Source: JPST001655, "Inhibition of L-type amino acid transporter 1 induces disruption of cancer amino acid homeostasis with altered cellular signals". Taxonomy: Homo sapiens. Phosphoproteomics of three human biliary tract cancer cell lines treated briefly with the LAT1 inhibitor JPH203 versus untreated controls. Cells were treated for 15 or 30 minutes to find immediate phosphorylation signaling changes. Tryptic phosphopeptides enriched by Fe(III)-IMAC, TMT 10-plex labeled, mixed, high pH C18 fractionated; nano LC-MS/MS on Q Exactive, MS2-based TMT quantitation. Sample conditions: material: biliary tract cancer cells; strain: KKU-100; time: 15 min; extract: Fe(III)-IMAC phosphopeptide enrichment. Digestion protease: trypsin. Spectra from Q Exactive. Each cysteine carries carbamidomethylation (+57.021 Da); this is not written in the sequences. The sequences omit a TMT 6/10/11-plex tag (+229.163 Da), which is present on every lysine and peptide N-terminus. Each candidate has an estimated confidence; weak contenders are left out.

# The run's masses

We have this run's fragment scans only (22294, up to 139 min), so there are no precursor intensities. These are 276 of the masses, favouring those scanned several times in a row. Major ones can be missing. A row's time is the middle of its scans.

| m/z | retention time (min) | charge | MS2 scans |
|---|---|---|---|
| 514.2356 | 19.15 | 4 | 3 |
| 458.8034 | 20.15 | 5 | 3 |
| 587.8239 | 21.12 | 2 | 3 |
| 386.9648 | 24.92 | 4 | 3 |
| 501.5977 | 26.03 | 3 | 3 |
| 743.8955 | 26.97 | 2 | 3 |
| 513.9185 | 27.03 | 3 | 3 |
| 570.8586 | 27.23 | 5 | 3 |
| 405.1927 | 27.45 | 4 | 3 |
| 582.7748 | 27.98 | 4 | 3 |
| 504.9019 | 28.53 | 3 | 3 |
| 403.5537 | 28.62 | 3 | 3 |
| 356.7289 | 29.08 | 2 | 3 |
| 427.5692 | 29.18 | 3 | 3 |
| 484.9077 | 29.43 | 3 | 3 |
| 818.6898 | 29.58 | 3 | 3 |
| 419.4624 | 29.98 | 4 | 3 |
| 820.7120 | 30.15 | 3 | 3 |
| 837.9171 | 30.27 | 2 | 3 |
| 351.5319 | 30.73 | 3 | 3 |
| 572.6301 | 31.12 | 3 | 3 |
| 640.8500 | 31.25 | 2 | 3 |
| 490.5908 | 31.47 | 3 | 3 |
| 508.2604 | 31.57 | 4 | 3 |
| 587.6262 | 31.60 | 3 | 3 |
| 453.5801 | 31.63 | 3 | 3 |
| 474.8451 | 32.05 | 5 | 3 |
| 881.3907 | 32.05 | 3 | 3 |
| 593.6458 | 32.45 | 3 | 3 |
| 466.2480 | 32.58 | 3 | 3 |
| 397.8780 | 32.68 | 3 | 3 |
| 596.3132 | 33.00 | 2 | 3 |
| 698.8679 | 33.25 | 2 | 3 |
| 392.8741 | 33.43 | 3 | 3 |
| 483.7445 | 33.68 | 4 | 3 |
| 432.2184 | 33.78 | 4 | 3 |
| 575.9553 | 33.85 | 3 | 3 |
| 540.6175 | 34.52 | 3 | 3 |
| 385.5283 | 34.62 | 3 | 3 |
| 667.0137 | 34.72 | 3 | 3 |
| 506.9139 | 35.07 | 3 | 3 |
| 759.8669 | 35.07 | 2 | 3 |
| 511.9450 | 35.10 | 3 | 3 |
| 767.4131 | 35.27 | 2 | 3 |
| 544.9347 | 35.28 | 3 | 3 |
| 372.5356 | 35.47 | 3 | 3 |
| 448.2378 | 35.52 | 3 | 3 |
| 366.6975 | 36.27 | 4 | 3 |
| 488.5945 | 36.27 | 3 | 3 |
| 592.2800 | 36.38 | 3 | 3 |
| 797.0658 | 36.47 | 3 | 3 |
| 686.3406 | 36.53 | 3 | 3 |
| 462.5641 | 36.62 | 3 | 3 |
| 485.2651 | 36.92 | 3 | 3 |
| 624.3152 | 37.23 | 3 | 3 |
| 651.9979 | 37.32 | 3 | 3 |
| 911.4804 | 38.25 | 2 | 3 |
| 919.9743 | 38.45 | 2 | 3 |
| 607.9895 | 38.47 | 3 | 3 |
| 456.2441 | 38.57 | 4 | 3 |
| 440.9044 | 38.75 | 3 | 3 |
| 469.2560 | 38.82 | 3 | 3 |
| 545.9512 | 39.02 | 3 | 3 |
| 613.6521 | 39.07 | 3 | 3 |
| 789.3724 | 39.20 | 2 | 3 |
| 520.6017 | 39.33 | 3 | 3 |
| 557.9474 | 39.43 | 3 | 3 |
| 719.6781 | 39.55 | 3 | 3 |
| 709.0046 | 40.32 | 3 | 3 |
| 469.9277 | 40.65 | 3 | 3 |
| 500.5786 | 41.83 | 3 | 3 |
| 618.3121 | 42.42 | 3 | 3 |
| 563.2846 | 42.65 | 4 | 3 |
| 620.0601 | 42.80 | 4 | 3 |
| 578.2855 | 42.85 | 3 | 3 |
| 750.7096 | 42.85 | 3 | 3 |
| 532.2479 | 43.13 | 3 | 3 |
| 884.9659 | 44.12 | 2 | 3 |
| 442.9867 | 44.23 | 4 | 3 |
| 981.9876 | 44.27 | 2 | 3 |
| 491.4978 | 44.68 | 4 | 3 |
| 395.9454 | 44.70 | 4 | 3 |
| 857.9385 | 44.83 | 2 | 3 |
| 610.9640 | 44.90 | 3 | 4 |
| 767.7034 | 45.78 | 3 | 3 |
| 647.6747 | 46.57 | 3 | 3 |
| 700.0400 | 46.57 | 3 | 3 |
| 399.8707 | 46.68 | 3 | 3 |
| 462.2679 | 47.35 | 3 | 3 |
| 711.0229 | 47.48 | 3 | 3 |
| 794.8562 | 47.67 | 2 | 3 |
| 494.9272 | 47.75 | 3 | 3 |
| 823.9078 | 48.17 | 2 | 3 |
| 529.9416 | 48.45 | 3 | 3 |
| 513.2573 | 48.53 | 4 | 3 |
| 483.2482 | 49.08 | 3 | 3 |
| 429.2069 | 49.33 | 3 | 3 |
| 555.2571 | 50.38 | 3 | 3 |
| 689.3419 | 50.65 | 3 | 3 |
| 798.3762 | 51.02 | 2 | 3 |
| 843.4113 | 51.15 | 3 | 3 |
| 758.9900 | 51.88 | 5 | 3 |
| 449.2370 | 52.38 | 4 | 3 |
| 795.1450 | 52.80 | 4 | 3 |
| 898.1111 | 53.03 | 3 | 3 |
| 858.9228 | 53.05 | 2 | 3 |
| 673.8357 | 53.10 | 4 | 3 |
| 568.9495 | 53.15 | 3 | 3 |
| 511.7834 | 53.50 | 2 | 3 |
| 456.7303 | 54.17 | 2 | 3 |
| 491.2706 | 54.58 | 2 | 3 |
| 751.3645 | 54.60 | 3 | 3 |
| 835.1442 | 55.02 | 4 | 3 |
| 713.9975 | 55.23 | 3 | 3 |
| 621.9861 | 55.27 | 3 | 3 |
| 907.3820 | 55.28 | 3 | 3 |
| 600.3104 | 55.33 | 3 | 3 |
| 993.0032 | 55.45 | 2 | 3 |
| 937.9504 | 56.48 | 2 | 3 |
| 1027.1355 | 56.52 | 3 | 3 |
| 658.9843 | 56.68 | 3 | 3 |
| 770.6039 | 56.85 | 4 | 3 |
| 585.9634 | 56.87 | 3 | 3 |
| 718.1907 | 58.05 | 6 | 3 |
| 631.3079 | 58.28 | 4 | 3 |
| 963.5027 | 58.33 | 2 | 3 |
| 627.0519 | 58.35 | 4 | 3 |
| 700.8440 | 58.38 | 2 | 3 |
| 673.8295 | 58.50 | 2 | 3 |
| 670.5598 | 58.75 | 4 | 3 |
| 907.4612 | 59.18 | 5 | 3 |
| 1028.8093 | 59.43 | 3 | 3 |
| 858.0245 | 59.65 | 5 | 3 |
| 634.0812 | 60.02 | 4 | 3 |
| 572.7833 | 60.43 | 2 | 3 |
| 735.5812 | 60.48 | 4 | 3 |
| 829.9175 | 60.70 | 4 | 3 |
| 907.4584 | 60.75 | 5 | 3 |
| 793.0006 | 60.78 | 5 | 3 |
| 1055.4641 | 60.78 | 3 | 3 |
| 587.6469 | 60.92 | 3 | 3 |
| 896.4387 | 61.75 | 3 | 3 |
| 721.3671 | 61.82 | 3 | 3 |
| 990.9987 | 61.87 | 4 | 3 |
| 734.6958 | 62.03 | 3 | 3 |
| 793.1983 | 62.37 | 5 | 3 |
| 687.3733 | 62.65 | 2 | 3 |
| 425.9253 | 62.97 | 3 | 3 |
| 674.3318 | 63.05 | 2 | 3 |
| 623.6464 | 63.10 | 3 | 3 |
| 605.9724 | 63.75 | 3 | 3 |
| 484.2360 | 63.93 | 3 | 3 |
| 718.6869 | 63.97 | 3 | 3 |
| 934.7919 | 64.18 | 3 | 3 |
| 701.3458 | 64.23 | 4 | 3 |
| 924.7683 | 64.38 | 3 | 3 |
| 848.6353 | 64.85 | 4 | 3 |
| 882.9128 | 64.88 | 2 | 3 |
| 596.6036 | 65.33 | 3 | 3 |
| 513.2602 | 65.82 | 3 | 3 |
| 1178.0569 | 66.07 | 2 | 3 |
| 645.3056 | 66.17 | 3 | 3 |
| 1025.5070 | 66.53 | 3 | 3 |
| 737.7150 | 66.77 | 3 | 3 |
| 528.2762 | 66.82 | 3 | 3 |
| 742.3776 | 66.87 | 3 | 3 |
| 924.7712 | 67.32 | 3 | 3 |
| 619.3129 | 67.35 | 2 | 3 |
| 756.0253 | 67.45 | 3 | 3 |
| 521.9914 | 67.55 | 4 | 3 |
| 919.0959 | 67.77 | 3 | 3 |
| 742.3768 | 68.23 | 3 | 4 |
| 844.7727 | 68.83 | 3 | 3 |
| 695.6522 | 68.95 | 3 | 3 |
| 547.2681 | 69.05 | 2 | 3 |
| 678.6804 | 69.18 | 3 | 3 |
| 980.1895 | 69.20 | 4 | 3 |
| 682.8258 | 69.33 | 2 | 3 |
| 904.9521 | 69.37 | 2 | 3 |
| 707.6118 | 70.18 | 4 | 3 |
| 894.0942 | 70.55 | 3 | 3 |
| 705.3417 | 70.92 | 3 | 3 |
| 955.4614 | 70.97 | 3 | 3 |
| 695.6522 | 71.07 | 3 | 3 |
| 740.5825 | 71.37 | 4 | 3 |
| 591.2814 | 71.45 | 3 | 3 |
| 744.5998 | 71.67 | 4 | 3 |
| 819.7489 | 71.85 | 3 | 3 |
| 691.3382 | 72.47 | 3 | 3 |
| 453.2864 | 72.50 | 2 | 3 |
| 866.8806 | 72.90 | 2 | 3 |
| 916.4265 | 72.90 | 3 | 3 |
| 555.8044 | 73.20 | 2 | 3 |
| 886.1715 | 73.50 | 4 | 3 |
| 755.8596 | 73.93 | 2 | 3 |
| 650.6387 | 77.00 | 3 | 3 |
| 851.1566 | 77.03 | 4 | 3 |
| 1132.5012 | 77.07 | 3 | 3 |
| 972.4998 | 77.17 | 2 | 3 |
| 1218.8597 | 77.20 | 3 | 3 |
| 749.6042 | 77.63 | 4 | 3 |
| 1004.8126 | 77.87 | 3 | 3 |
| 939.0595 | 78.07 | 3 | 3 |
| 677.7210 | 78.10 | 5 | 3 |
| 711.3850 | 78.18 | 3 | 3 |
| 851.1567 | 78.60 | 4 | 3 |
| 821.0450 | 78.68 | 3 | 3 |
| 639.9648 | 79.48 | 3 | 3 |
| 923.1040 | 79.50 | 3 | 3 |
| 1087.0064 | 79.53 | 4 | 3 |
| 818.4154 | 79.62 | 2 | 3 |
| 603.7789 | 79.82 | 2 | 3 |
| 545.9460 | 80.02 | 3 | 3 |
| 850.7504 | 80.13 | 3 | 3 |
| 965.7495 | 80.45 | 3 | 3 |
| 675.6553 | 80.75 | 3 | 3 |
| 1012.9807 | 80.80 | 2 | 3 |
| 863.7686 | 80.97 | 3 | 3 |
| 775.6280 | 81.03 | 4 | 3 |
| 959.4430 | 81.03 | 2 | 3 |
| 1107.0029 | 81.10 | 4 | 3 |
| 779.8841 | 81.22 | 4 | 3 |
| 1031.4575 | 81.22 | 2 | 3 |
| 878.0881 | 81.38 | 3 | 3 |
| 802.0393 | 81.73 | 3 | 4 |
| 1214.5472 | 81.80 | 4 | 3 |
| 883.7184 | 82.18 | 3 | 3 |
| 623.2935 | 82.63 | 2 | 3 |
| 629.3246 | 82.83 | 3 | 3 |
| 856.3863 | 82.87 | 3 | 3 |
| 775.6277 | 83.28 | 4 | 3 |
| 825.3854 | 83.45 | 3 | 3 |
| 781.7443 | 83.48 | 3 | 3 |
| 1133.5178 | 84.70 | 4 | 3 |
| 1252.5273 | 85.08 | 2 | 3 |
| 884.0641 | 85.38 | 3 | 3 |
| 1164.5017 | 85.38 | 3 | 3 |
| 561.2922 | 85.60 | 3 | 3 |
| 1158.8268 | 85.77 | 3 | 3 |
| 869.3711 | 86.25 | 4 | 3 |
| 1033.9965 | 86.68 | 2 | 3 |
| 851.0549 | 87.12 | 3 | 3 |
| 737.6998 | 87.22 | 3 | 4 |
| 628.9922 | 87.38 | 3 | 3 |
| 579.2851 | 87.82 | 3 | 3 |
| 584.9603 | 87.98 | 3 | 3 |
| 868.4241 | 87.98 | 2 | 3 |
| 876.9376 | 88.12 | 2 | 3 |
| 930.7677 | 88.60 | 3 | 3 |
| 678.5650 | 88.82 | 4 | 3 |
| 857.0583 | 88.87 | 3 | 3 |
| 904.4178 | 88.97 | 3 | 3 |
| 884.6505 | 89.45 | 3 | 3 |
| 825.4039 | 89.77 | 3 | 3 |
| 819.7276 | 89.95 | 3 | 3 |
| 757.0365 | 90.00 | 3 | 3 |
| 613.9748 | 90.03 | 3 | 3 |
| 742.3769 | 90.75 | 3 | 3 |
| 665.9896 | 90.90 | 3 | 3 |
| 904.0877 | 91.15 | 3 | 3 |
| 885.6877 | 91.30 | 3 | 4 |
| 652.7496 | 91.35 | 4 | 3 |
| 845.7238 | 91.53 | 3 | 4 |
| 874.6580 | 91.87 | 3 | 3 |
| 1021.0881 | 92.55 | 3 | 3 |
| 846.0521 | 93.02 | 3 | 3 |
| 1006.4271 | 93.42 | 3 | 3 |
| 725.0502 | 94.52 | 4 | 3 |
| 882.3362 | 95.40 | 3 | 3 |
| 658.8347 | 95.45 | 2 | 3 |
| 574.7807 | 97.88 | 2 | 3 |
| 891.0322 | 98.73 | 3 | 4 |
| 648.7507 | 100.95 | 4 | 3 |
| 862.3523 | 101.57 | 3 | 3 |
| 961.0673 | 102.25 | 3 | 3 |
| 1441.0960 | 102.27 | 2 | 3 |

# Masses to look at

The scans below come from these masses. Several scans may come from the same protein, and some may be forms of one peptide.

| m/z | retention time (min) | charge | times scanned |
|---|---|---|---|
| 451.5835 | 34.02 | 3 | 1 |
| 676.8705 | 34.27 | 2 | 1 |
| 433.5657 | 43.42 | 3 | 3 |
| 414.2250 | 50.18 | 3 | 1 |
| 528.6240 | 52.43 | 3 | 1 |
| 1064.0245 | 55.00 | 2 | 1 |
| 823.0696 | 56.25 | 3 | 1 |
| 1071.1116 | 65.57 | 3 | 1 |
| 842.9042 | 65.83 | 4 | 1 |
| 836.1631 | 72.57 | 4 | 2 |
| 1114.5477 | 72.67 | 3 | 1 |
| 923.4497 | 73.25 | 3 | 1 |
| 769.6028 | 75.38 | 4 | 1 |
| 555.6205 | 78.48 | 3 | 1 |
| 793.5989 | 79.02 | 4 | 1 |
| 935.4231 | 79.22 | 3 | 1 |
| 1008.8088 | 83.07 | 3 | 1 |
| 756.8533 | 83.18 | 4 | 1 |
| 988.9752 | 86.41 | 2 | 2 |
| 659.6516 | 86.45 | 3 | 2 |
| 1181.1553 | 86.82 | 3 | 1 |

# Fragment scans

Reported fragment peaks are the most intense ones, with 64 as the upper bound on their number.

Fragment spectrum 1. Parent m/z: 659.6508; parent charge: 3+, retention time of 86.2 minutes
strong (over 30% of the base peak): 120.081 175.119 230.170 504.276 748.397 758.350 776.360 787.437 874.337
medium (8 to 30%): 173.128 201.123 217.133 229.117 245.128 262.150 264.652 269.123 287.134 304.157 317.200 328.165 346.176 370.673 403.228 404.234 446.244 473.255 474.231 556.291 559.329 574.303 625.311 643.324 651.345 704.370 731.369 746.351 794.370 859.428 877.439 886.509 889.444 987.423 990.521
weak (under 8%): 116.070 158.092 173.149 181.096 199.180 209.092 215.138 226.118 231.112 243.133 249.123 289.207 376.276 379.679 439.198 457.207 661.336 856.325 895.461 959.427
Peak labels: {"y1 +R": 175.119, "y2 +E": 304.157, "y3 +V": 403.228, "y4 +T": 504.276, "y5 +F": 651.345, "y6 +P": 748.397, "y7 +E": 877.439, "y8 +L": 990.521, "b1 +S": 317.200, "b2 +S": 404.234, "b6": 874.337, "b7 +I": 987.423, "y1-17": 158.092, "y2-17": 287.134, "y6-17": 731.369, "y7-18": 859.428, "b3-98": 473.255, "b4-98": 574.303, "b5-98": 661.336, "b6-98": 776.360, "b6-18": 856.325, "b7-98": 889.444, "a1": 289.207, "a7": 959.427, "internal TV-28": 173.128, "internal TV": 201.123, "internal LE-28": 215.138, "internal PF-28": 217.133, "internal DI": 229.117, "internal FT-18": 231.112, "internal LE": 243.133, "internal PF": 245.128, "internal FT": 249.123, "internal PFT-18": 328.165, "internal PFT": 346.176, "imm(F)": 120.081, "tag ion": 230.170}
Call: SSS[+79.9663]TSDILEPFTVER
Certainty: 0.70
Other contenders: SSST[+79.9663]SDILEPFTVER - 0.20; SSSTS[+79.9663]DILEPFTVER - 0.05
Protein: Ral GTPase-activating protein subunit alpha-1 (RALGAPA1, Q6GYQ0)

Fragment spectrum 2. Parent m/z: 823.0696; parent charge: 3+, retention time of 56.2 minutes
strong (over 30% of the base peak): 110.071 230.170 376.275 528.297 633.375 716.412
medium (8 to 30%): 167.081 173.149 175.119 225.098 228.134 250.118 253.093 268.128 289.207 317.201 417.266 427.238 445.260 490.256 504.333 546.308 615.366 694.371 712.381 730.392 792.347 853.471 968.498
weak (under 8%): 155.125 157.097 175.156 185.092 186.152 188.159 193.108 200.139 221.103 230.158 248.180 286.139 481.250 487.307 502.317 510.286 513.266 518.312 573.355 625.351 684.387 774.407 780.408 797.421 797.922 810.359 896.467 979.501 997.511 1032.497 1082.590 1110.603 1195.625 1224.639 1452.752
Peak labels: {"y1 +K": 376.275, "y2 +Q": 504.333, "y3 +E": 633.375, "y4 +M[+15.9949]": 780.408, "y6 +DH": 1032.497, "b1 +S": 317.201, "b2 +Q": 445.260, "b3 +T": 546.308, "b5 +PS[+79.9663]": 810.359, "y2-17": 487.307, "y3-18": 615.366, "y4-64": 716.412, "y5-64": 853.471, "y6-64": 968.498, "y8-64": 1195.625, "b3-18": 528.297, "b4-18": 625.351, "b5-98": 712.381, "b5-18": 792.347, "b7-98": 896.467, "b8-98": 997.511, "b9-98": 1110.603, "b10-98": 1224.639, "b12-98": 1452.752, "a1": 289.207, "a2": 417.266, "a3": 518.312, "internal PS-28": 157.097, "internal PS-18": 167.081, "internal PS": 185.092, "internal LN-28": 200.139, "internal DH-28": 225.098, "internal LN": 228.134, "internal DH": 253.093, "internal PST-18": 268.128, "internal PST": 286.139, "internal PSTLN": 513.266, "imm(H)": 110.071, "tag ion": 230.170}
Call: SQTPS[+79.9663]PSTLNIDHM[+15.9949]EQK
Certainty: 0.55
Other contenders: SQT[+79.9663]PSPSTLNIDHM[+15.9949]EQK - 0.30; SQTPSPS[+79.9663]TLNIDHM[+15.9949]EQK - 0.10
Protein: Ral GTPase-activating protein subunit alpha-1 (RALGAPA1, Q6GYQ0)

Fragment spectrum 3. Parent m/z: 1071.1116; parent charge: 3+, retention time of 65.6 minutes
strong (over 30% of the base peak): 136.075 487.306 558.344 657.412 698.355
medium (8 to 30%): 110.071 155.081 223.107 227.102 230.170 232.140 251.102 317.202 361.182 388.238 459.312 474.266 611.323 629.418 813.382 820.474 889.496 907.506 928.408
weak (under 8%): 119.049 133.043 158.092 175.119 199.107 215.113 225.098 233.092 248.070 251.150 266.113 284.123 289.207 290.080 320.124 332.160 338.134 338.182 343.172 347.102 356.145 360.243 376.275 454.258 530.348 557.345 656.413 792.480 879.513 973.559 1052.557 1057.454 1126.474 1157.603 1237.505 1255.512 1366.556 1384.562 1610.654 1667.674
Peak labels: {"y1 +R": 175.119, "y2 +G": 232.140, "y3 +E": 361.182, "y4 +L": 474.266, "y5 +H": 611.323, "y6 +S": 698.355, "y7 +D": 813.382, "y8 +D": 928.408, "y9 +E": 1057.454, "b1 +S": 317.202, "b2 +A": 388.238, "b3 +V": 487.306, "b4 +A": 558.344, "b5 +V": 657.412, "b6 +Y": 820.474, "b7 +S": 907.506, "b9 +YS": 1157.603, "y1-17": 158.092, "y2-17": 215.113, "y3-18": 343.172, "y10-98": 1126.474, "y11-98": 1255.512, "y12-98": 1384.562, "y14-98": 1610.654, "y15-98": 1667.674, "b7-18": 889.496, "b8-18": 1052.557, "a1": 289.207, "a2": 360.243, "a3": 459.312, "a4": 530.348, "a5": 629.418, "a6": 792.480, "a7": 879.513, "internal GP": 155.081, "internal PE-28": 199.107, "internal YS-28": 223.107, "internal SH": 225.098, "internal PE": 227.102, "internal YS-18": 233.092, "internal SC": 248.070, "internal YS": 251.102, "internal HL": 251.150, "internal EGP-18": 266.113, "internal EGP": 284.123, "internal CE": 290.080, "internal SYS-18": 320.124, "internal SYS": 338.134, "internal SHL": 338.182, "internal CEG": 347.102, "internal PEE": 356.145, "imm(H)": 110.071, "imm(C(cam))": 133.043, "imm(Y)": 136.075, "tag ion": 230.170}
Call: SAVAVYSYSCEGPEEES[+79.9663]EDDSHLEGR
Certainty: 0.99
Other contenders: n/a
Protein: Alpha-ketoglutarate-dependent dioxygenase FTO (FTO, Q9C0B1)

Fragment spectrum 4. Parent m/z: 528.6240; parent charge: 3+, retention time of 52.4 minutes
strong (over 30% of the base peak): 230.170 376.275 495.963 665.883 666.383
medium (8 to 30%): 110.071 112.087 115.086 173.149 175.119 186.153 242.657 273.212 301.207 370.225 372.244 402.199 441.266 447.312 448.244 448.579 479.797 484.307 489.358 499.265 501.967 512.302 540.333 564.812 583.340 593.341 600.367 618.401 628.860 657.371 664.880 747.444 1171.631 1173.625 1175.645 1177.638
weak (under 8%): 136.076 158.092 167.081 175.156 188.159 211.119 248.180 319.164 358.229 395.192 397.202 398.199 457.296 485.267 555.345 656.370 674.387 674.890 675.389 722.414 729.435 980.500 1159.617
Peak labels: {"y1 +K": 376.275, "y2 +L": 489.358, "y3 +E": 618.401, "y4 +E": 747.444, "b1 +A": 301.207, "b2 +A": 372.244, "y4-18": 729.435, "y9-98^2+": 593.341, "b3-98": 441.266, "b4-98": 512.302, "b5-98": 583.340, "b6-98^2+": 370.225, "b8-98^2+": 499.265, "a1": 273.212, "prec-98^3+": 495.963, "imm(R-17)": 112.087, "tag ion": 230.170}
Call: AAS[+79.9663]AAREELK
Certainty: 0.99
Other contenders: n/a
Protein: Lamin-B2 (LMNB2, Q03252)

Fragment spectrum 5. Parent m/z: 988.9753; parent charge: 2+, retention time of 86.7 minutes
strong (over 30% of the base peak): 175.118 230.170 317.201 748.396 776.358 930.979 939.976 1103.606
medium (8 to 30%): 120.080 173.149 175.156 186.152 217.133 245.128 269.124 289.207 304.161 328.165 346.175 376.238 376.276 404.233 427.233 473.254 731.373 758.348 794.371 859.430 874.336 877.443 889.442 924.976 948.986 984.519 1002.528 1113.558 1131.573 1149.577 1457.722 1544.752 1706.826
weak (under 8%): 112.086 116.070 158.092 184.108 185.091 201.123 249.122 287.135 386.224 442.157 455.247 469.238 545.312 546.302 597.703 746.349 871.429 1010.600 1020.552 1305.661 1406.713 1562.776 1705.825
Peak labels: {"y1 +R": 175.118, "y2 +E": 304.161, "y6": 748.396, "y7 +E": 877.443, "y9 +IL": 1103.606, "y11 +SD": 1305.661, "y12 +T": 1406.713, "b1 +S": 317.201, "b2 +S": 404.233, "b6": 874.336, "y1-17": 158.092, "y2-17": 287.135, "y6-17": 731.373, "y7-18": 859.430, "y14-98": 1562.776, "b2-18": 386.224, "b3-98": 473.254, "b6-98": 776.358, "b7-98": 889.442, "b8-98": 1002.528, "b9-98": 1131.573, "a1": 289.207, "a2": 376.238, "prec-98^2+": 939.976, "internal TV": 201.123, "internal PF-28": 217.133, "internal PF": 245.128, "internal FT": 249.122, "internal PFT-18": 328.165, "internal PFT": 346.175, "imm(R-17)": 112.086, "imm(F)": 120.080, "tag ion": 230.170}
Call: SSS[+79.9663]TSDILEPFTVER
Certainty: 0.95
Other contenders: n/a
Protein: Ral GTPase-activating protein subunit alpha-1 (RALGAPA1, Q6GYQ0)

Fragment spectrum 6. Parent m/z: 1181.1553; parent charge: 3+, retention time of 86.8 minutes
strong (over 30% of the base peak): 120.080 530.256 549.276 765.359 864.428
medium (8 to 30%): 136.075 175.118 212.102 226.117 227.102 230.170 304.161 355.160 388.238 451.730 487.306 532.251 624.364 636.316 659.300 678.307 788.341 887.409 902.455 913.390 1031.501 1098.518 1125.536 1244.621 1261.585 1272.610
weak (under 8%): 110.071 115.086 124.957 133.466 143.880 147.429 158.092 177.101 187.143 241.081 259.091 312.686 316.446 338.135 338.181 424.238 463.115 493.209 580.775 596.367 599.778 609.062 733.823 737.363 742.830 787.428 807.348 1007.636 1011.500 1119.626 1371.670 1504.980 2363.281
Peak labels: {"y1 +R": 175.118, "y2 +Y": 338.181, "y4 +PN": 549.276, "y9": 1098.518, "y10 +Y": 1261.585, "b2 +SA": 388.238, "b3 +V": 487.306, "b4 +H": 624.364, "b4^2+": 312.686, "b5 +Y": 787.428, "b6 +D": 902.455, "b6^2+": 451.730, "b7 +E": 1031.501, "b8^2+ +E": 580.775, "y1-17": 158.092, "y4-17": 532.251, "a4": 596.367, "internal PN": 212.102, "internal EE-18": 241.081, "internal EE": 259.091, "imm(H)": 110.071, "imm(F)": 120.080, "imm(Y)": 136.075, "tag ion": 230.170}
Call: SAVHYDEES[+79.9663]GS[+79.9663]EEETLQYFSTVDPNYR
Certainty: 0.30
Other contenders: SAVHYDEES[+79.9663]GSEEET[+79.9663]LQYFSTVDPNYR - 0.30; SAVHYDEESGS[+79.9663]EEET[+79.9663]LQYFSTVDPNYR - 0.30
Protein: Autophagy-related protein 2 homolog B (ATG2B, Q96BY7)

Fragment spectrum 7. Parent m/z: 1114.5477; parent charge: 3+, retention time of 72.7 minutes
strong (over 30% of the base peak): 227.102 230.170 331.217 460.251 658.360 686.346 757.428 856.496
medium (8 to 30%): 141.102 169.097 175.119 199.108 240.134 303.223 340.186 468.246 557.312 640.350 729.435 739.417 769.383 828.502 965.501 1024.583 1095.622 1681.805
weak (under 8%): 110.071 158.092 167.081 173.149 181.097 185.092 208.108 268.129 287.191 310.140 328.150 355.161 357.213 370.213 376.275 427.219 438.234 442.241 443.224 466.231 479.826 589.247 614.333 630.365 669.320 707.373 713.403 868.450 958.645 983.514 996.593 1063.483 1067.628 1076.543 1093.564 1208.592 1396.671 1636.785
Peak labels: {"y1 +R": 175.119, "y4 +PTS": 460.251, "y6 +PE": 686.346, "y9 +PVT[+79.9663]": 1063.483, "b1 +T": 331.217, "b3 +PE": 557.312, "b4 +T": 658.360, "b5 +V": 757.428, "b6 +V": 856.496, "b8 +PA": 1024.583, "b9 +A": 1095.622, "y1-17": 158.092, "y4-18": 442.241, "y4-17": 443.224, "y6-17": 669.320, "y7-98": 769.383, "y8-98": 868.450, "y9-98": 965.501, "y10-98": 1093.564, "y11-98": 1208.592, "y13-98": 1396.671, "y16-98": 1681.805, "b4-18": 640.350, "b5-18": 739.417, "a1": 303.223, "a4": 630.365, "a5": 729.435, "a6": 828.502, "a8": 996.593, "a9": 1067.628, "internal PA-28": 141.102, "internal PS-18": 167.081, "internal PA": 169.097, "internal PT-18": 181.097, "internal PS": 185.092, "internal PT": 199.108, "internal PE": 227.102, "internal PAA": 240.134, "internal PET-18": 310.140, "internal PET": 328.150, "internal PEL": 340.186, "internal PETV": 427.219, "internal PAAPE": 466.231, "internal PELQ": 468.246, "internal PSTSTD": 589.247, "tag ion": 230.170}
Call: TPETVVPAAPELQPSTSTDQPVT[+79.9663]PEPTSR
Certainty: 0.99
Other contenders: n/a
Protein: Mediator of DNA damage checkpoint protein 1 (MDC1, Q14676)

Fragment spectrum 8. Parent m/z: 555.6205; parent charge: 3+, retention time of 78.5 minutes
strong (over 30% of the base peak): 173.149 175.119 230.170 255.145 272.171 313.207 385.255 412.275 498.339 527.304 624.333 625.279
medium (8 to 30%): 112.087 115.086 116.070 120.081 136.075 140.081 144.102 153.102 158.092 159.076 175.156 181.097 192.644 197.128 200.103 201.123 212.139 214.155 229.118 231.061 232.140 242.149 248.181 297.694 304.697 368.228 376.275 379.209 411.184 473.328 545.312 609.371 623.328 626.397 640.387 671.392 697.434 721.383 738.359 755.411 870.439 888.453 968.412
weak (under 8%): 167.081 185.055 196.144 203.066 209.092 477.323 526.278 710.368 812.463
Peak labels: {"y1 +R": 175.119, "y2 +P": 272.171, "y3 +L": 385.255, "y4 +I": 498.339, "y5 +Q": 626.397, "y6 +A": 697.434, "y7 +D": 812.463, "b1 +T[+79.9663]": 411.184, "b3 +VD": 625.279, "b4 +I": 738.359, "b6 +DD": 968.412, "y1-17": 158.092, "y2-17": 255.145, "y3-17": 368.228, "y5-17": 609.371, "b2-98": 412.275, "b3-98": 527.304, "b4-98": 640.387, "b5-98": 755.411, "b6-98": 870.439, "a4": 710.368, "internal AQ": 200.103, "internal DI-28": 201.123, "internal DD-28": 203.066, "internal QI-28": 214.155, "internal DI": 229.118, "internal DD": 231.061, "internal QI": 242.149, "imm(R-17)": 112.087, "tag ion": 230.170}
Call: T[+79.9663]VDIDDAQILPR
Certainty: 0.99
Other contenders: n/a
Protein: Ral GTPase-activating protein subunit alpha-1 (RALGAPA1, Q6GYQ0)

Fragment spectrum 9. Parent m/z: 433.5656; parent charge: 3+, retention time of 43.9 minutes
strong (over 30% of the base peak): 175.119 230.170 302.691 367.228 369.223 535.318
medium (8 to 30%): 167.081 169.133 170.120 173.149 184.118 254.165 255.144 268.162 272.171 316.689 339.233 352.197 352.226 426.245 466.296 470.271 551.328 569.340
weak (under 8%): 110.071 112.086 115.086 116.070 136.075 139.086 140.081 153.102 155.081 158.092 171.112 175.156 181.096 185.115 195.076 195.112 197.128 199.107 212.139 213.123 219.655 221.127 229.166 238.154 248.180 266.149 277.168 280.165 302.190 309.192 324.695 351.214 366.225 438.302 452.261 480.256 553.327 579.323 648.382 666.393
Peak labels: {"y1 +R": 175.119, "y2 +P": 272.171, "y3 +P": 369.223, "y3^2+": 185.115, "y4 +T": 470.271, "y5 +V": 569.340, "y6 +P": 666.393, "b1 +H": 367.228, "b1^2+": 184.118, "b2 +V": 466.296, "y1-17": 158.092, "y2-17": 255.144, "y3-18": 351.214, "y3-17": 352.197, "y4-18": 452.261, "y5-18": 551.328, "y6-18": 648.382, "y6-18^2+": 324.695, "b3-98": 535.318, "b3-98^2+": 268.162, "b4-98^2+": 316.689, "b5-98^2+": 366.225, "a1": 339.233, "a2": 438.302, "internal PV-28": 169.133, "internal TP-28": 171.112, "internal TP-18": 181.096, "internal PP": 195.112, "internal PV": 197.128, "internal TP": 199.107, "imm(H)": 110.071, "imm(R-17)": 112.086, "tag ion": 230.170}
Call: HVS[+79.9663]PVTPPR
Certainty: 0.99
Other contenders: n/a
Protein: Disintegrin and metalloproteinase domain-containing protein 9 (ADAM9, Q13443)

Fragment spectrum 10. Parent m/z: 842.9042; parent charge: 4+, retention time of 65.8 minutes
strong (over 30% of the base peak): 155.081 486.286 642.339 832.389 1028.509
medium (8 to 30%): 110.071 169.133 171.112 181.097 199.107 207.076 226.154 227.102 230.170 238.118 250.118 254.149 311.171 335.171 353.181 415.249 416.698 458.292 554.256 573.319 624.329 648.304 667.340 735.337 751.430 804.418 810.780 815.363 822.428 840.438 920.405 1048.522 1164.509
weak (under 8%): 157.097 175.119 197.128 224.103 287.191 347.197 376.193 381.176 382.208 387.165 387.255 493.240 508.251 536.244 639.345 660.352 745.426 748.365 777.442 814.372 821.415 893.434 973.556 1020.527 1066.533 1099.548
Peak labels: {"y1 +R": 175.119, "y4 +SGG": 376.193, "y7 +GSQ": 648.304, "y8 +S": 735.337, "y9 +P": 832.389, "y9^2+": 416.698, "y11 +PV": 1028.509, "y12 +A": 1099.548, "b1 +G": 287.191, "b2 +Q": 415.249, "b3 +A": 486.286, "b4 +S": 573.319, "b9": 1164.509, "y9-18": 814.372, "y9-17": 815.363, "b5-98": 642.339, "b7-98": 840.438, "b7-18": 920.405, "b9-98": 1066.533, "a2": 387.255, "a3": 458.292, "internal PG": 155.081, "internal GV": 157.097, "internal PV-28": 169.133, "internal PT-28": 171.112, "internal PT-18": 181.097, "internal PV": 197.128, "internal PT": 199.107, "internal PE": 227.102, "internal PGV": 254.149, "internal PGVG": 311.171, "internal PGPT": 353.181, "internal PEPG": 381.176, "internal PGVGA": 382.208, "tag ion": 230.170}
Call: GQASS[+79.9663]PTPEPGVGAGDLPGPTSAPVPSGSQSGGR
Certainty: 0.60
Other contenders: GQASSPT[+79.9663]PEPGVGAGDLPGPTSAPVPSGSQSGGR - 0.30
Protein: Mediator of DNA damage checkpoint protein 1 (MDC1, Q14676)

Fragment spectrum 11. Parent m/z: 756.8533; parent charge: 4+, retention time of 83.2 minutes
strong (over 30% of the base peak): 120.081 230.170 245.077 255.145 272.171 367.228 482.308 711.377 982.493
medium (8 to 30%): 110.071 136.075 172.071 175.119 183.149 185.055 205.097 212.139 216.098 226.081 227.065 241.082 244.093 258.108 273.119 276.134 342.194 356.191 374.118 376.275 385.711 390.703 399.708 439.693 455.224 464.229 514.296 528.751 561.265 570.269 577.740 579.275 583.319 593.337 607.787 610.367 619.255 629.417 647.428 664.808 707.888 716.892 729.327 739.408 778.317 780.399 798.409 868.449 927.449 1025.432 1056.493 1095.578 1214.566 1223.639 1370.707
Peak labels: {"y1 +R": 175.119, "y2 +P": 272.171, "y4 +PL": 482.308, "y5 +Q": 610.367, "y6 +E": 739.408, "y7 +E": 868.449, "y8 +N": 982.493, "y9 +L": 1095.578, "y11 +GA": 1223.639, "y12 +F": 1370.707, "b1 +H": 367.228, "b2 +F": 514.296, "b6": 1025.432, "b7^2+ +E": 577.740, "b11^2+": 778.317, "y2-17": 255.145, "y5-17": 593.337, "b3-98": 583.319, "b4-98": 711.377, "b4-98^2+": 356.191, "b5-98": 798.409, "b5-98^2+": 399.708, "b5-18^2+": 439.693, "b6-98": 927.449, "b6-98^2+": 464.229, "b7-98": 1056.493, "b7-98^2+": 528.751, "b8-98^2+": 579.275, "b8-18^2+": 619.255, "b9-98": 1214.566, "b9-98^2+": 607.787, "b10-98^2+": 664.808, "b11-98^2+": 729.327, "internal GN": 172.071, "internal FG": 205.097, "internal QS": 216.098, "internal NE-18": 226.081, "internal NE": 244.093, "internal EQ": 258.108, "internal TGN": 273.119, "internal FGA": 276.134, "imm(H)": 110.071, "imm(F)": 120.081, "tag ion": 230.170}
Call: HFS[+79.9663]QSEETGNEVFGALNEEQPLPR
Certainty: 0.90
Other contenders: HFSQS[+79.9663]EETGNEVFGALNEEQPLPR - 0.10
Protein: Ral GTPase-activating protein subunit alpha-1 (RALGAPA1, Q6GYQ0)

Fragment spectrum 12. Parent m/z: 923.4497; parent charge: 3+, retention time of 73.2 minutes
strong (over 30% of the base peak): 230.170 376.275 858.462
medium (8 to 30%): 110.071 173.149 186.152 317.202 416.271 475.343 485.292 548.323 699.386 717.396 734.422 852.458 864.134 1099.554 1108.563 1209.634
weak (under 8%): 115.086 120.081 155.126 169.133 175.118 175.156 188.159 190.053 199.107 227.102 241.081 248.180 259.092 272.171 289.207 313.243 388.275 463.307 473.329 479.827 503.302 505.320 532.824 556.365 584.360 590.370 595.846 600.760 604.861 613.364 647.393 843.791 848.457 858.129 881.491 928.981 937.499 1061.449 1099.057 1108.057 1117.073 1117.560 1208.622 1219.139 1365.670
Peak labels: {"y1 +K": 376.275, "y3 +GD": 548.323, "y4 +V": 647.393, "y5 +S": 734.422, "y6 +F": 881.491, "y10": 1365.670, "b1 +S": 317.202, "b2 +V": 416.271, "y5-17": 717.396, "y14-98^2+": 937.499, "b3-98": 485.292, "b4-98": 584.360, "b5-98": 699.386, "a1": 289.207, "a2": 388.275, "imm(F)": 120.081, "tag ion": 230.170}
Call: SVS[+79.9663]VDIRRT[+79.9663]PEEEFSVGDK
Certainty: 0.85
Other contenders: SVSVDIRRT[+79.9663]PEEEFS[+79.9663]VGDK - 0.10
Protein: Ankyrin repeat domain-containing protein 11 (ANKRD11, Q6UB99)

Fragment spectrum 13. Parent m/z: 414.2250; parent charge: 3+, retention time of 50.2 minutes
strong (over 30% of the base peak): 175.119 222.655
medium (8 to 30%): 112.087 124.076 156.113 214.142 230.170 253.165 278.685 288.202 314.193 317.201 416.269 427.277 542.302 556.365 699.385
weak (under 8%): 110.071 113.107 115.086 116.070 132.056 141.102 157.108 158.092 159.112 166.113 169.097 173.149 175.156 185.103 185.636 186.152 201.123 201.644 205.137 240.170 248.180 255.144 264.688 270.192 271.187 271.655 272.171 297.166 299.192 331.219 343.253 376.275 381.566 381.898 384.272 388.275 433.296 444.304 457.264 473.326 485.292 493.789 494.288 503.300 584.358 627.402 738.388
Peak labels: {"y1 +R": 175.119, "y2 +R": 331.219, "y2^2+": 166.113, "y3 +I": 444.304, "y3^2+": 222.655, "b1 +S": 317.201, "b2 +V": 416.269, "y1-18": 157.108, "y1-17": 158.092, "y2-17": 314.193, "y3-17": 427.277, "y3-17^2+": 214.142, "y4-17": 542.302, "y4-17^2+": 271.655, "b3-98": 485.292, "b4-98": 584.358, "b5-98": 699.385, "a2": 388.275, "prec-98^3+": 381.566, "internal IR": 270.192, "imm(R-17)": 112.087, "tag ion": 230.170}
Call: SVS[+79.9663]VDIRR
Certainty: 0.99
Other contenders: n/a
Protein: Ankyrin repeat domain-containing protein 11 (ANKRD11, Q6UB99)

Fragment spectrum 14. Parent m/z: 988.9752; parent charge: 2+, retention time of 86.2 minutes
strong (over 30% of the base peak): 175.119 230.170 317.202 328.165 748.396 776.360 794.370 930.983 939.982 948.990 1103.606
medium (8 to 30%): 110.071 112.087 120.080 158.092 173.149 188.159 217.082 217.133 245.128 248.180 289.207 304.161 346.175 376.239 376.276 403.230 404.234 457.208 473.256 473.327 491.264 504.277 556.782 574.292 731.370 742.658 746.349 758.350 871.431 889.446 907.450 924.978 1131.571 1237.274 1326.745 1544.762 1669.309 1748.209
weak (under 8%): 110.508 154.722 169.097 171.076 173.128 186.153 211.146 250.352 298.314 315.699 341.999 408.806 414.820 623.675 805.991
Peak labels: {"y1 +R": 175.119, "y2 +E": 304.161, "y3 +V": 403.230, "y4 +T": 504.277, "y6 +PF": 748.396, "y9 +ILE": 1103.606, "b1 +S": 317.202, "b2 +S": 404.234, "b3 +S": 491.264, "y1-17": 158.092, "y6-17": 731.370, "b3-18": 473.256, "b6-98": 776.360, "b7-98": 889.446, "b9-98": 1131.571, "a1": 289.207, "a2": 376.239, "prec-98^2+": 939.982, "internal PF-28": 217.133, "internal PF": 245.128, "internal PFT-18": 328.165, "internal PFT": 346.175, "imm(R-17)": 112.087, "imm(F)": 120.080, "tag ion": 230.170}
Call: SSSTS[+79.9663]DILEPFTVER
Certainty: 0.50
Other contenders: SSST[+79.9663]SDILEPFTVER - 0.40; SSS[+79.9663]TSDILEPFTVER - 0.05
Protein: Ral GTPase-activating protein subunit alpha-1 (RALGAPA1, Q6GYQ0)

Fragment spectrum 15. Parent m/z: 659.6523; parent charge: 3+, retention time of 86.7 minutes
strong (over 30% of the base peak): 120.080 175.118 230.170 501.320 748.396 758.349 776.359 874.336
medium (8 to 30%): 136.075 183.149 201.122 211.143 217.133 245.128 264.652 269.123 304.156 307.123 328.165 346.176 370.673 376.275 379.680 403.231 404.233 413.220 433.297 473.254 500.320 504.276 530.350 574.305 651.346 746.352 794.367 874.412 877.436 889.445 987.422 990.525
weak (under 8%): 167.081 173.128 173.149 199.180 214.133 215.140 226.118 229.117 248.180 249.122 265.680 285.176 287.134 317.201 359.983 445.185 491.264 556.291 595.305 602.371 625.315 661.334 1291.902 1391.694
The same neutral mass as scan 5, in a different charge state and at about the same time. A modification may sit on another residue here, which would move the fragments between the two sites. Recurring here: that scan's b1, b2, b6, y1, y6 and y7.
Peak labels: {"y1 +R": 175.118, "y3 +VE": 403.231, "y4 +T": 504.276, "y5 +F": 651.346, "y6 +P": 748.396, "y7 +E": 877.436, "y8 +L": 990.525, "b1 +S": 317.201, "b2 +S": 404.233, "b3 +S": 491.264, "b6 +T[+79.9663]SD": 874.336, "b7 +I": 987.422, "y2-17": 287.134, "b3-18": 473.254, "b4-98": 574.305, "b5-98": 661.334, "b6-98": 776.359, "b7-98": 889.445, "internal TV-28": 173.128, "internal TV": 201.122, "internal PF-28": 217.133, "internal DI": 229.117, "internal PF": 245.128, "internal FT": 249.122, "internal PFT-18": 328.165, "internal PFT": 346.176, "imm(F)": 120.080, "tag ion": 230.170}
Call: SSST[+79.9663]SDILEPFTVER
Certainty: 0.55
Other contenders: SSSTS[+79.9663]DILEPFTVER - 0.35; SSS[+79.9663]TSDILEPFTVER - 0.05
Protein: Ral GTPase-activating protein subunit alpha-1 (RALGAPA1, Q6GYQ0)

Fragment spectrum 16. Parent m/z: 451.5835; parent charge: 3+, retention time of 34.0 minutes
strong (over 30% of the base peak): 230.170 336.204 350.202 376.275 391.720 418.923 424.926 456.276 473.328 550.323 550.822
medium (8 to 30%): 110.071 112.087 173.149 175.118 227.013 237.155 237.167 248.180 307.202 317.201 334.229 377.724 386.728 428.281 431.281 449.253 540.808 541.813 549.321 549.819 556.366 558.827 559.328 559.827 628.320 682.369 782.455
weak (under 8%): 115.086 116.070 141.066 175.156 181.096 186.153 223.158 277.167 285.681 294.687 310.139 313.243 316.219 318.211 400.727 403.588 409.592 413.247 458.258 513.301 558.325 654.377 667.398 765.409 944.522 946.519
Peak labels: {"y1 +K": 376.275, "y2 +P": 473.328, "y2^2+": 237.167, "b1 +S": 317.201, "b2^2+ +R": 237.155, "b3^2+ +P": 285.681, "b4^2+ +E": 350.202, "y3-98": 556.366, "y5-98": 782.455, "b2-17": 456.276, "b3-17^2+": 277.167, "b4-17": 682.369, "b5-98^2+": 391.720, "prec-98^3+": 418.923, "imm(R-17)": 112.087, "tag ion": 230.170}
Call: SRPET[+79.9663]PK
Certainty: 0.99
Other contenders: n/a
Protein: Nipped-B-like protein (NIPBL, Q6KC79)

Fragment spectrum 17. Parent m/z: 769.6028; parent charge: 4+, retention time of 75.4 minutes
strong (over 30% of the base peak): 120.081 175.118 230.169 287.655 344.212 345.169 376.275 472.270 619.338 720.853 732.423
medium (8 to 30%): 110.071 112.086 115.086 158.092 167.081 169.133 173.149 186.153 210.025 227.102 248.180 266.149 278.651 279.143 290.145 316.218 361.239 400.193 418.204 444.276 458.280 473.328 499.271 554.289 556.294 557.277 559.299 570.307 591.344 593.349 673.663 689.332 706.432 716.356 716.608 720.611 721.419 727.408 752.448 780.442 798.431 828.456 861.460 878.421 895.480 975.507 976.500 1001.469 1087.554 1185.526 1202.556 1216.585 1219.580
Peak labels: {"y1 +R": 175.118, "y2 +D": 290.145, "y4^2+ +QR": 287.655, "y5 +D": 689.332, "y5^2+": 345.169, "b1 +N": 344.212, "b2 +Q": 472.270, "b3 +F": 619.338, "b4 +L": 732.423, "b5 +E": 861.460, "b6 +N": 975.507, "b8 +ED": 1219.580, "y1-17": 158.092, "y4-18": 556.294, "y4-17": 557.277, "y4-18^2+": 278.651, "y4-17^2+": 279.143, "b8-17": 1202.556, "b15-17^2+": 1185.526, "a1": 316.218, "a2": 444.276, "a3": 591.344, "internal DQR": 400.193, "imm(R-17)": 112.086, "imm(F)": 120.081, "tag ion": 230.169}
Call: NQFLENEDTKFS[+79.9663]LS[+79.9663]DDQRDR
Certainty: 0.35
Other contenders: NQFLENEDT[+79.9663]KFS[+79.9663]LSDDQRDR - 0.30; NQFLENEDT[+79.9663]KFSLS[+79.9663]DDQRDR - 0.30
Protein: Ankyrin repeat domain-containing protein 11 (ANKRD11, Q6UB99)

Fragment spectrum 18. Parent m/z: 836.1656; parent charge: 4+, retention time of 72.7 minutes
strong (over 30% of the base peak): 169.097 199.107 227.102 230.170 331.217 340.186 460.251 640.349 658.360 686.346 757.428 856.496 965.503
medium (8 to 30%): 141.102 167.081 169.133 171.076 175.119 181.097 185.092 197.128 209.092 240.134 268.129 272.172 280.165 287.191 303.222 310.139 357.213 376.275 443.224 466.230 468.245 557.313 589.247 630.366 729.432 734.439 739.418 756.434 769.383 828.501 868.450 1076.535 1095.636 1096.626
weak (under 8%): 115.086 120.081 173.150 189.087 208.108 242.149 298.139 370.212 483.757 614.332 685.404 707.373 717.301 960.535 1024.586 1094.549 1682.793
Same neutral mass as scan 7, at another charge and at about the same time. The peaks in common include that scan's b3, b4, b5, b6, b8, y1, y4 and y6.
Peak labels: {"y1 +R": 175.119, "y4 +PTS": 460.251, "y6 +PE": 686.346, "b1 +T": 331.217, "b3 +PE": 557.313, "b4 +T": 658.360, "b5 +V": 757.428, "b6 +V": 856.496, "b8 +PA": 1024.586, "y4-17": 443.224, "y7-98": 769.383, "y8-98": 868.450, "y9-98": 965.503, "b4-18": 640.349, "b5-18": 739.418, "a1": 303.222, "a4": 630.366, "a5": 729.432, "a6": 828.501, "internal PA-28": 141.102, "internal PS-18": 167.081, "internal PA": 169.097, "internal VP-28": 169.133, "internal ST-18": 171.076, "internal PT-18": 181.097, "internal PS": 185.092, "internal ST": 189.087, "internal VP": 197.128, "internal PT": 199.107, "internal PE-18": 209.092, "internal PE": 227.102, "internal PAA": 240.134, "internal LQ": 242.149, "internal APE": 298.139, "internal PEL": 340.186, "internal PAAPE": 466.230, "internal PELQ": 468.245, "internal PSTSTD": 589.247, "tag ion": 230.170}
Call: TPETVVPAAPELQPSTSTDQPVT[+79.9663]PEPTSR
Certainty: 0.90
Other contenders: n/a
Protein: Mediator of DNA damage checkpoint protein 1 (MDC1, Q14676)

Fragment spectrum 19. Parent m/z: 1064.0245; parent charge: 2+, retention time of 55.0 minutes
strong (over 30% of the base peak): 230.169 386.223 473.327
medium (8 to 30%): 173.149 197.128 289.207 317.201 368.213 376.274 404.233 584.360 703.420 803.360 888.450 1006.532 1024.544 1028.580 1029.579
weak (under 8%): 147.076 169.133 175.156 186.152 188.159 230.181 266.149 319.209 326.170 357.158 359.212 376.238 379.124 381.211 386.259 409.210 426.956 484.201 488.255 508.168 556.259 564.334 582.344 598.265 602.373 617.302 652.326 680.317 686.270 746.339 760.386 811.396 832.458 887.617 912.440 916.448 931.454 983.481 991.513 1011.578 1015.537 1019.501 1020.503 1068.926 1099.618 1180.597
Peak labels: {"y1 +K": 376.274, "y2 +P": 473.327, "y3 +E": 602.373, "y4 +T": 703.420, "y5 +E": 832.458, "y7 +PV": 1028.580, "y8 +A": 1099.618, "b1 +S": 317.201, "b2 +S[+79.9663]": 484.201, "b4 +PV": 680.317, "y3-18": 584.360, "b2-98": 386.223, "b4-98": 582.344, "a1": 289.207, "a4": 652.326, "internal PV-28": 169.133, "internal PV": 197.128, "internal PVE": 326.170, "internal PVC": 357.158, "internal PVETE": 556.259, "tag ion": 230.169, "y7 isotope": 1029.579}
Call: SS[+79.9663]PVCSTAPVETEPK
Certainty: 0.85
Other contenders: SSPVCS[+79.9663]TAPVETEPK - 0.05
Protein: Autophagy-related protein 2 homolog B (ATG2B, Q96BY7)

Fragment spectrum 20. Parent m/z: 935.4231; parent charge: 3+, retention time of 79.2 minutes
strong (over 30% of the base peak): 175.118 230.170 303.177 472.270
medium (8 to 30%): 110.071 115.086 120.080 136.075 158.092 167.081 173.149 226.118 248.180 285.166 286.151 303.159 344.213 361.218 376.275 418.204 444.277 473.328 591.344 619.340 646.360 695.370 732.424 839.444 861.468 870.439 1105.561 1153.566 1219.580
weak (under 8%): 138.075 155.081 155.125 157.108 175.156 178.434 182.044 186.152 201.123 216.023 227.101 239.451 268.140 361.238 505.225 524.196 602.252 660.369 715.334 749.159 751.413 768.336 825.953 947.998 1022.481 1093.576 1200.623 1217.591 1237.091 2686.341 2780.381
Peak labels: {"y1 +R": 175.118, "y2 +Q": 303.177, "y3 +D": 418.204, "b1 +N": 344.213, "b2 +Q": 472.270, "b3 +F": 619.340, "b4 +L": 732.424, "b5 +E": 861.468, "b8 +NED": 1219.580, "b10^2+ +TK": 839.444, "y1-18": 157.108, "y1-17": 158.092, "y2-18": 285.166, "y2-17": 286.151, "y5-98": 602.252, "y6-98": 715.334, "a2": 444.277, "a3": 591.344, "imm(F)": 120.080, "tag ion": 230.170}
Call: NQFLENEDTKFS[+79.9663]LS[+79.9663]DDQR
Certainty: 0.95
Other contenders: n/a
Protein: Ankyrin repeat domain-containing protein 11 (ANKRD11, Q6UB99)

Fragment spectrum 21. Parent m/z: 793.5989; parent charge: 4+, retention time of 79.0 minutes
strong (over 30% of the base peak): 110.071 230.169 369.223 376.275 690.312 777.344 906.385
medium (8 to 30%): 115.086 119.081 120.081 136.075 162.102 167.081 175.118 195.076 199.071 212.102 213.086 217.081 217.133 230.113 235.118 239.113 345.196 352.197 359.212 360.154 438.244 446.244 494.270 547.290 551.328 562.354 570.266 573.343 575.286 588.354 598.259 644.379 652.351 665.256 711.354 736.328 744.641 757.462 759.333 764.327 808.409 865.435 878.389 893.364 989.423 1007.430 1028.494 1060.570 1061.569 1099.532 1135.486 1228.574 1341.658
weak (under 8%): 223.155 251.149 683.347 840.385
Peak labels: {"y1 +R": 175.118, "y3 +PP": 369.223, "y15^3+": 598.259, "b1 +E": 359.212, "b2 +S": 446.244, "b3 +E": 575.286, "b4 +D": 690.312, "b5 +S": 777.344, "b6 +E": 906.385, "b7 +T": 1007.430, "b8 +Q": 1135.486, "y3-17": 352.197, "y4-98": 438.244, "y5-98": 551.328, "y6-98": 711.354, "y7-98": 808.409, "y8-98": 865.435, "y9-98": 1028.494, "y10-98": 1099.532, "y11-98": 1228.574, "y12-98": 1341.658, "b5-18": 759.333, "b7-18": 989.423, "a3": 547.290, "a6": 878.389, "internal SE-18": 199.071, "internal TQ-18": 212.102, "internal SE": 217.081, "internal HL-28": 223.155, "internal TQ": 230.113, "internal TH": 239.113, "internal HL": 251.149, "internal PFD": 360.154, "imm(H)": 110.071, "imm(F)": 120.081, "imm(Y)": 136.075, "tag ion": 230.169}
Call: ESEDSETQPFDTHLEAYGPCLS[+79.9663]PPR
Certainty: 0.99
Other contenders: n/a
Protein: Mediator of DNA damage checkpoint protein 1 (MDC1, Q14676)

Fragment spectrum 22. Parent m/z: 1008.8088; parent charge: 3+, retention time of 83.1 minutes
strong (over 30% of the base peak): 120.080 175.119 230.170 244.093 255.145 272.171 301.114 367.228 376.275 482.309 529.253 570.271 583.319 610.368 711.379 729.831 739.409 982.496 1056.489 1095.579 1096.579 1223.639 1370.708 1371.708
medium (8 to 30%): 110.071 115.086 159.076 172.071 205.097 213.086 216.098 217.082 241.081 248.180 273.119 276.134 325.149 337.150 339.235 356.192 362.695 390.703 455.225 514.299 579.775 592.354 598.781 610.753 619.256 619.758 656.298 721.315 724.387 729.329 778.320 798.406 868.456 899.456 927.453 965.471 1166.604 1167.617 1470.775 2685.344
The same neutral mass as scan 11, at another charge and at about the same time. The peaks in common include scan 11's y4, y5, y6, y7, y8, y9, y11 and y12.
Peak labels: {"y1 +R": 175.119, "y2 +P": 272.171, "y4 +PL": 482.309, "y5 +Q": 610.368, "y6 +E": 739.409, "y7 +E": 868.456, "y8 +N": 982.496, "y9 +L": 1095.579, "y10 +A": 1166.604, "y11 +G": 1223.639, "y12 +F": 1370.708, "b1 +H": 367.228, "b2 +F": 514.299, "b11^2+": 778.320, "y2-17": 255.145, "y8-17": 965.471, "b3-98": 583.319, "b4-98": 711.379, "b4-98^2+": 356.192, "b5-98": 798.406, "b6-98": 927.453, "b7-98": 1056.489, "b8-18^2+": 619.256, "b8-17^2+": 619.758, "b11-98^2+": 729.329, "a1": 339.235, "internal TG": 159.076, "internal GN": 172.071, "internal FG": 205.097, "internal QS": 216.098, "internal SE": 217.082, "internal NE": 244.093, "internal TGN": 273.119, "internal FGA": 276.134, "internal GNE": 301.114, "imm(H)": 110.071, "imm(F)": 120.080, "tag ion": 230.170, "b11-98^2+ isotope": 729.831, "y9 isotope": 1096.579, "y12 isotope": 1371.708}
Call: HFS[+79.9663]QSEETGNEVFGALNEEQPLPR
Certainty: 0.80
Other contenders: HFSQS[+79.9663]EETGNEVFGALNEEQPLPR - 0.05
Protein: Ral GTPase-activating protein subunit alpha-1 (RALGAPA1, Q6GYQ0)

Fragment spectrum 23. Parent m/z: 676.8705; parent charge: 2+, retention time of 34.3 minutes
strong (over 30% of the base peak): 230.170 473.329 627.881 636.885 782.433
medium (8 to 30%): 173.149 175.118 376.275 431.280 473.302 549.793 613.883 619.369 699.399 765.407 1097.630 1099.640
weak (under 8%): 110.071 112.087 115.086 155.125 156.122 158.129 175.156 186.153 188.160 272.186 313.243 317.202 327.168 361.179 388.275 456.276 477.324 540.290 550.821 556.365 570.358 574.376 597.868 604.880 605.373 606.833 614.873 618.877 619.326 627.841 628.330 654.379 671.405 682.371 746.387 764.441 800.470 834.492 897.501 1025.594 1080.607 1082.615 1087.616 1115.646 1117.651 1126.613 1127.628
Same neutral mass as scan 16, at another charge and at about the same time. Recurring here: scan 16's b1, y1 and y2.
Peak labels: {"y1 +K": 376.275, "y2 +P": 473.329, "b1 +S": 317.202, "b2 +R": 473.302, "b3 +P": 570.358, "b4 +E": 699.399, "y3-98": 556.365, "b2-17": 456.276, "b4-17": 682.371, "b5-98": 782.433, "a4": 671.405, "prec-98^2+": 627.881, "imm(R-17)": 112.087, "tag ion": 230.170}
Call: SRPET[+79.9663]PK
Certainty: 0.99
Other contenders: n/a
Protein: Nipped-B-like protein (NIPBL, Q6KC79)

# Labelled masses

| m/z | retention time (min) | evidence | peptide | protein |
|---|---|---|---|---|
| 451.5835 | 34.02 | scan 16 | SRPET[+79.9663]PK | NIPBL |
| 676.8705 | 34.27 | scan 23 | SRPET[+79.9663]PK | NIPBL |
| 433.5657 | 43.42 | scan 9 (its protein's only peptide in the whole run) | HVS[+79.9663]PVTPPR | ADAM9 (rests on one peptide) |
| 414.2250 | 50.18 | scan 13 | SVS[+79.9663]VDIRR | ANKRD11 |
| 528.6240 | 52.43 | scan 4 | AAS[+79.9663]AAREELK | LMNB2 |
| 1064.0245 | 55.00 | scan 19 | SS[+79.9663]PVCSTAPVETEPK (site uncertain) | ATG2B |
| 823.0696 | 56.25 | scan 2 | SQTPS[+79.9663]PSTLNIDHM[+15.9949]EQK (site uncertain) | RALGAPA1 |
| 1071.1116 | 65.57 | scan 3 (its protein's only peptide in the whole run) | SAVAVYSYSCEGPEEES[+79.9663]EDDSHLEGR | FTO (rests on one peptide) |
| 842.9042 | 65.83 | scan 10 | GQASS[+79.9663]PTPEPGVGAGDLPGPTSAPVPSGSQSGGR (site uncertain) | MDC1 |
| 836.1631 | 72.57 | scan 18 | TPETVVPAAPELQPSTSTDQPVT[+79.9663]PEPTSR | MDC1 |
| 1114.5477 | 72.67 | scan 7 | TPETVVPAAPELQPSTSTDQPVT[+79.9663]PEPTSR | MDC1 |
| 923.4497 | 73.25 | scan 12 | SVS[+79.9663]VDIRRT[+79.9663]PEEEFSVGDK (site uncertain) | ANKRD11 |
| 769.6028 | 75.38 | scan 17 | NQFLENEDTKFS[+79.9663]LS[+79.9663]DDQRDR (site uncertain) | ANKRD11 |
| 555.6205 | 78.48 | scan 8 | T[+79.9663]VDIDDAQILPR | RALGAPA1 |
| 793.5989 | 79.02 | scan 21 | ESEDSETQPFDTHLEAYGPCLS[+79.9663]PPR | MDC1 |
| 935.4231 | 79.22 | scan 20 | NQFLENEDTKFS[+79.9663]LS[+79.9663]DDQR | ANKRD11 |
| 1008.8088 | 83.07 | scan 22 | HFS[+79.9663]QSEETGNEVFGALNEEQPLPR (site uncertain) | RALGAPA1 |
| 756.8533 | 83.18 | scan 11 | HFS[+79.9663]QSEETGNEVFGALNEEQPLPR (site uncertain) | RALGAPA1 |
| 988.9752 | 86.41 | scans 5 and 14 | SSS[+79.9663]TSDILEPFTVER | RALGAPA1 |
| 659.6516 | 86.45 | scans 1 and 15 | SSS[+79.9663]TSDILEPFTVER (site uncertain) | RALGAPA1 |
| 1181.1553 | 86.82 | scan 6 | SAVHYDEES[+79.9663]GS[+79.9663]EEETLQYFSTVDPNYR (site uncertain) | ATG2B |

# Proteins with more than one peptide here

- Scans 1, 2, 5, 8, 11, 14, 15 and 22: 4 peptides of Ral GTPase-activating protein subunit alpha-1 (RALGAPA1, Q6GYQ0). These scans cover residues 754-765, 771-809 and 1000-1016 of its 2036 residues.
- Scans 6 and 19: 2 peptides of Autophagy-related protein 2 homolog B (ATG2B, Q96BY7). These scans cover residues 239-253 and 1008-1034 of its 2078 residues.
- Scans 7, 10, 18 and 21: 3 peptides of Mediator of DNA damage checkpoint protein 1 (MDC1, Q14676). These scans cover residues 759-783, 960-993 and 1526-1554 of its 2089 residues.
- Scans 12, 13, 17 and 20: 4 peptides of Ankyrin repeat domain-containing protein 11 (ANKRD11, Q6UB99). These scans cover residues 821-840 and 1790-1808 of its 2663 residues.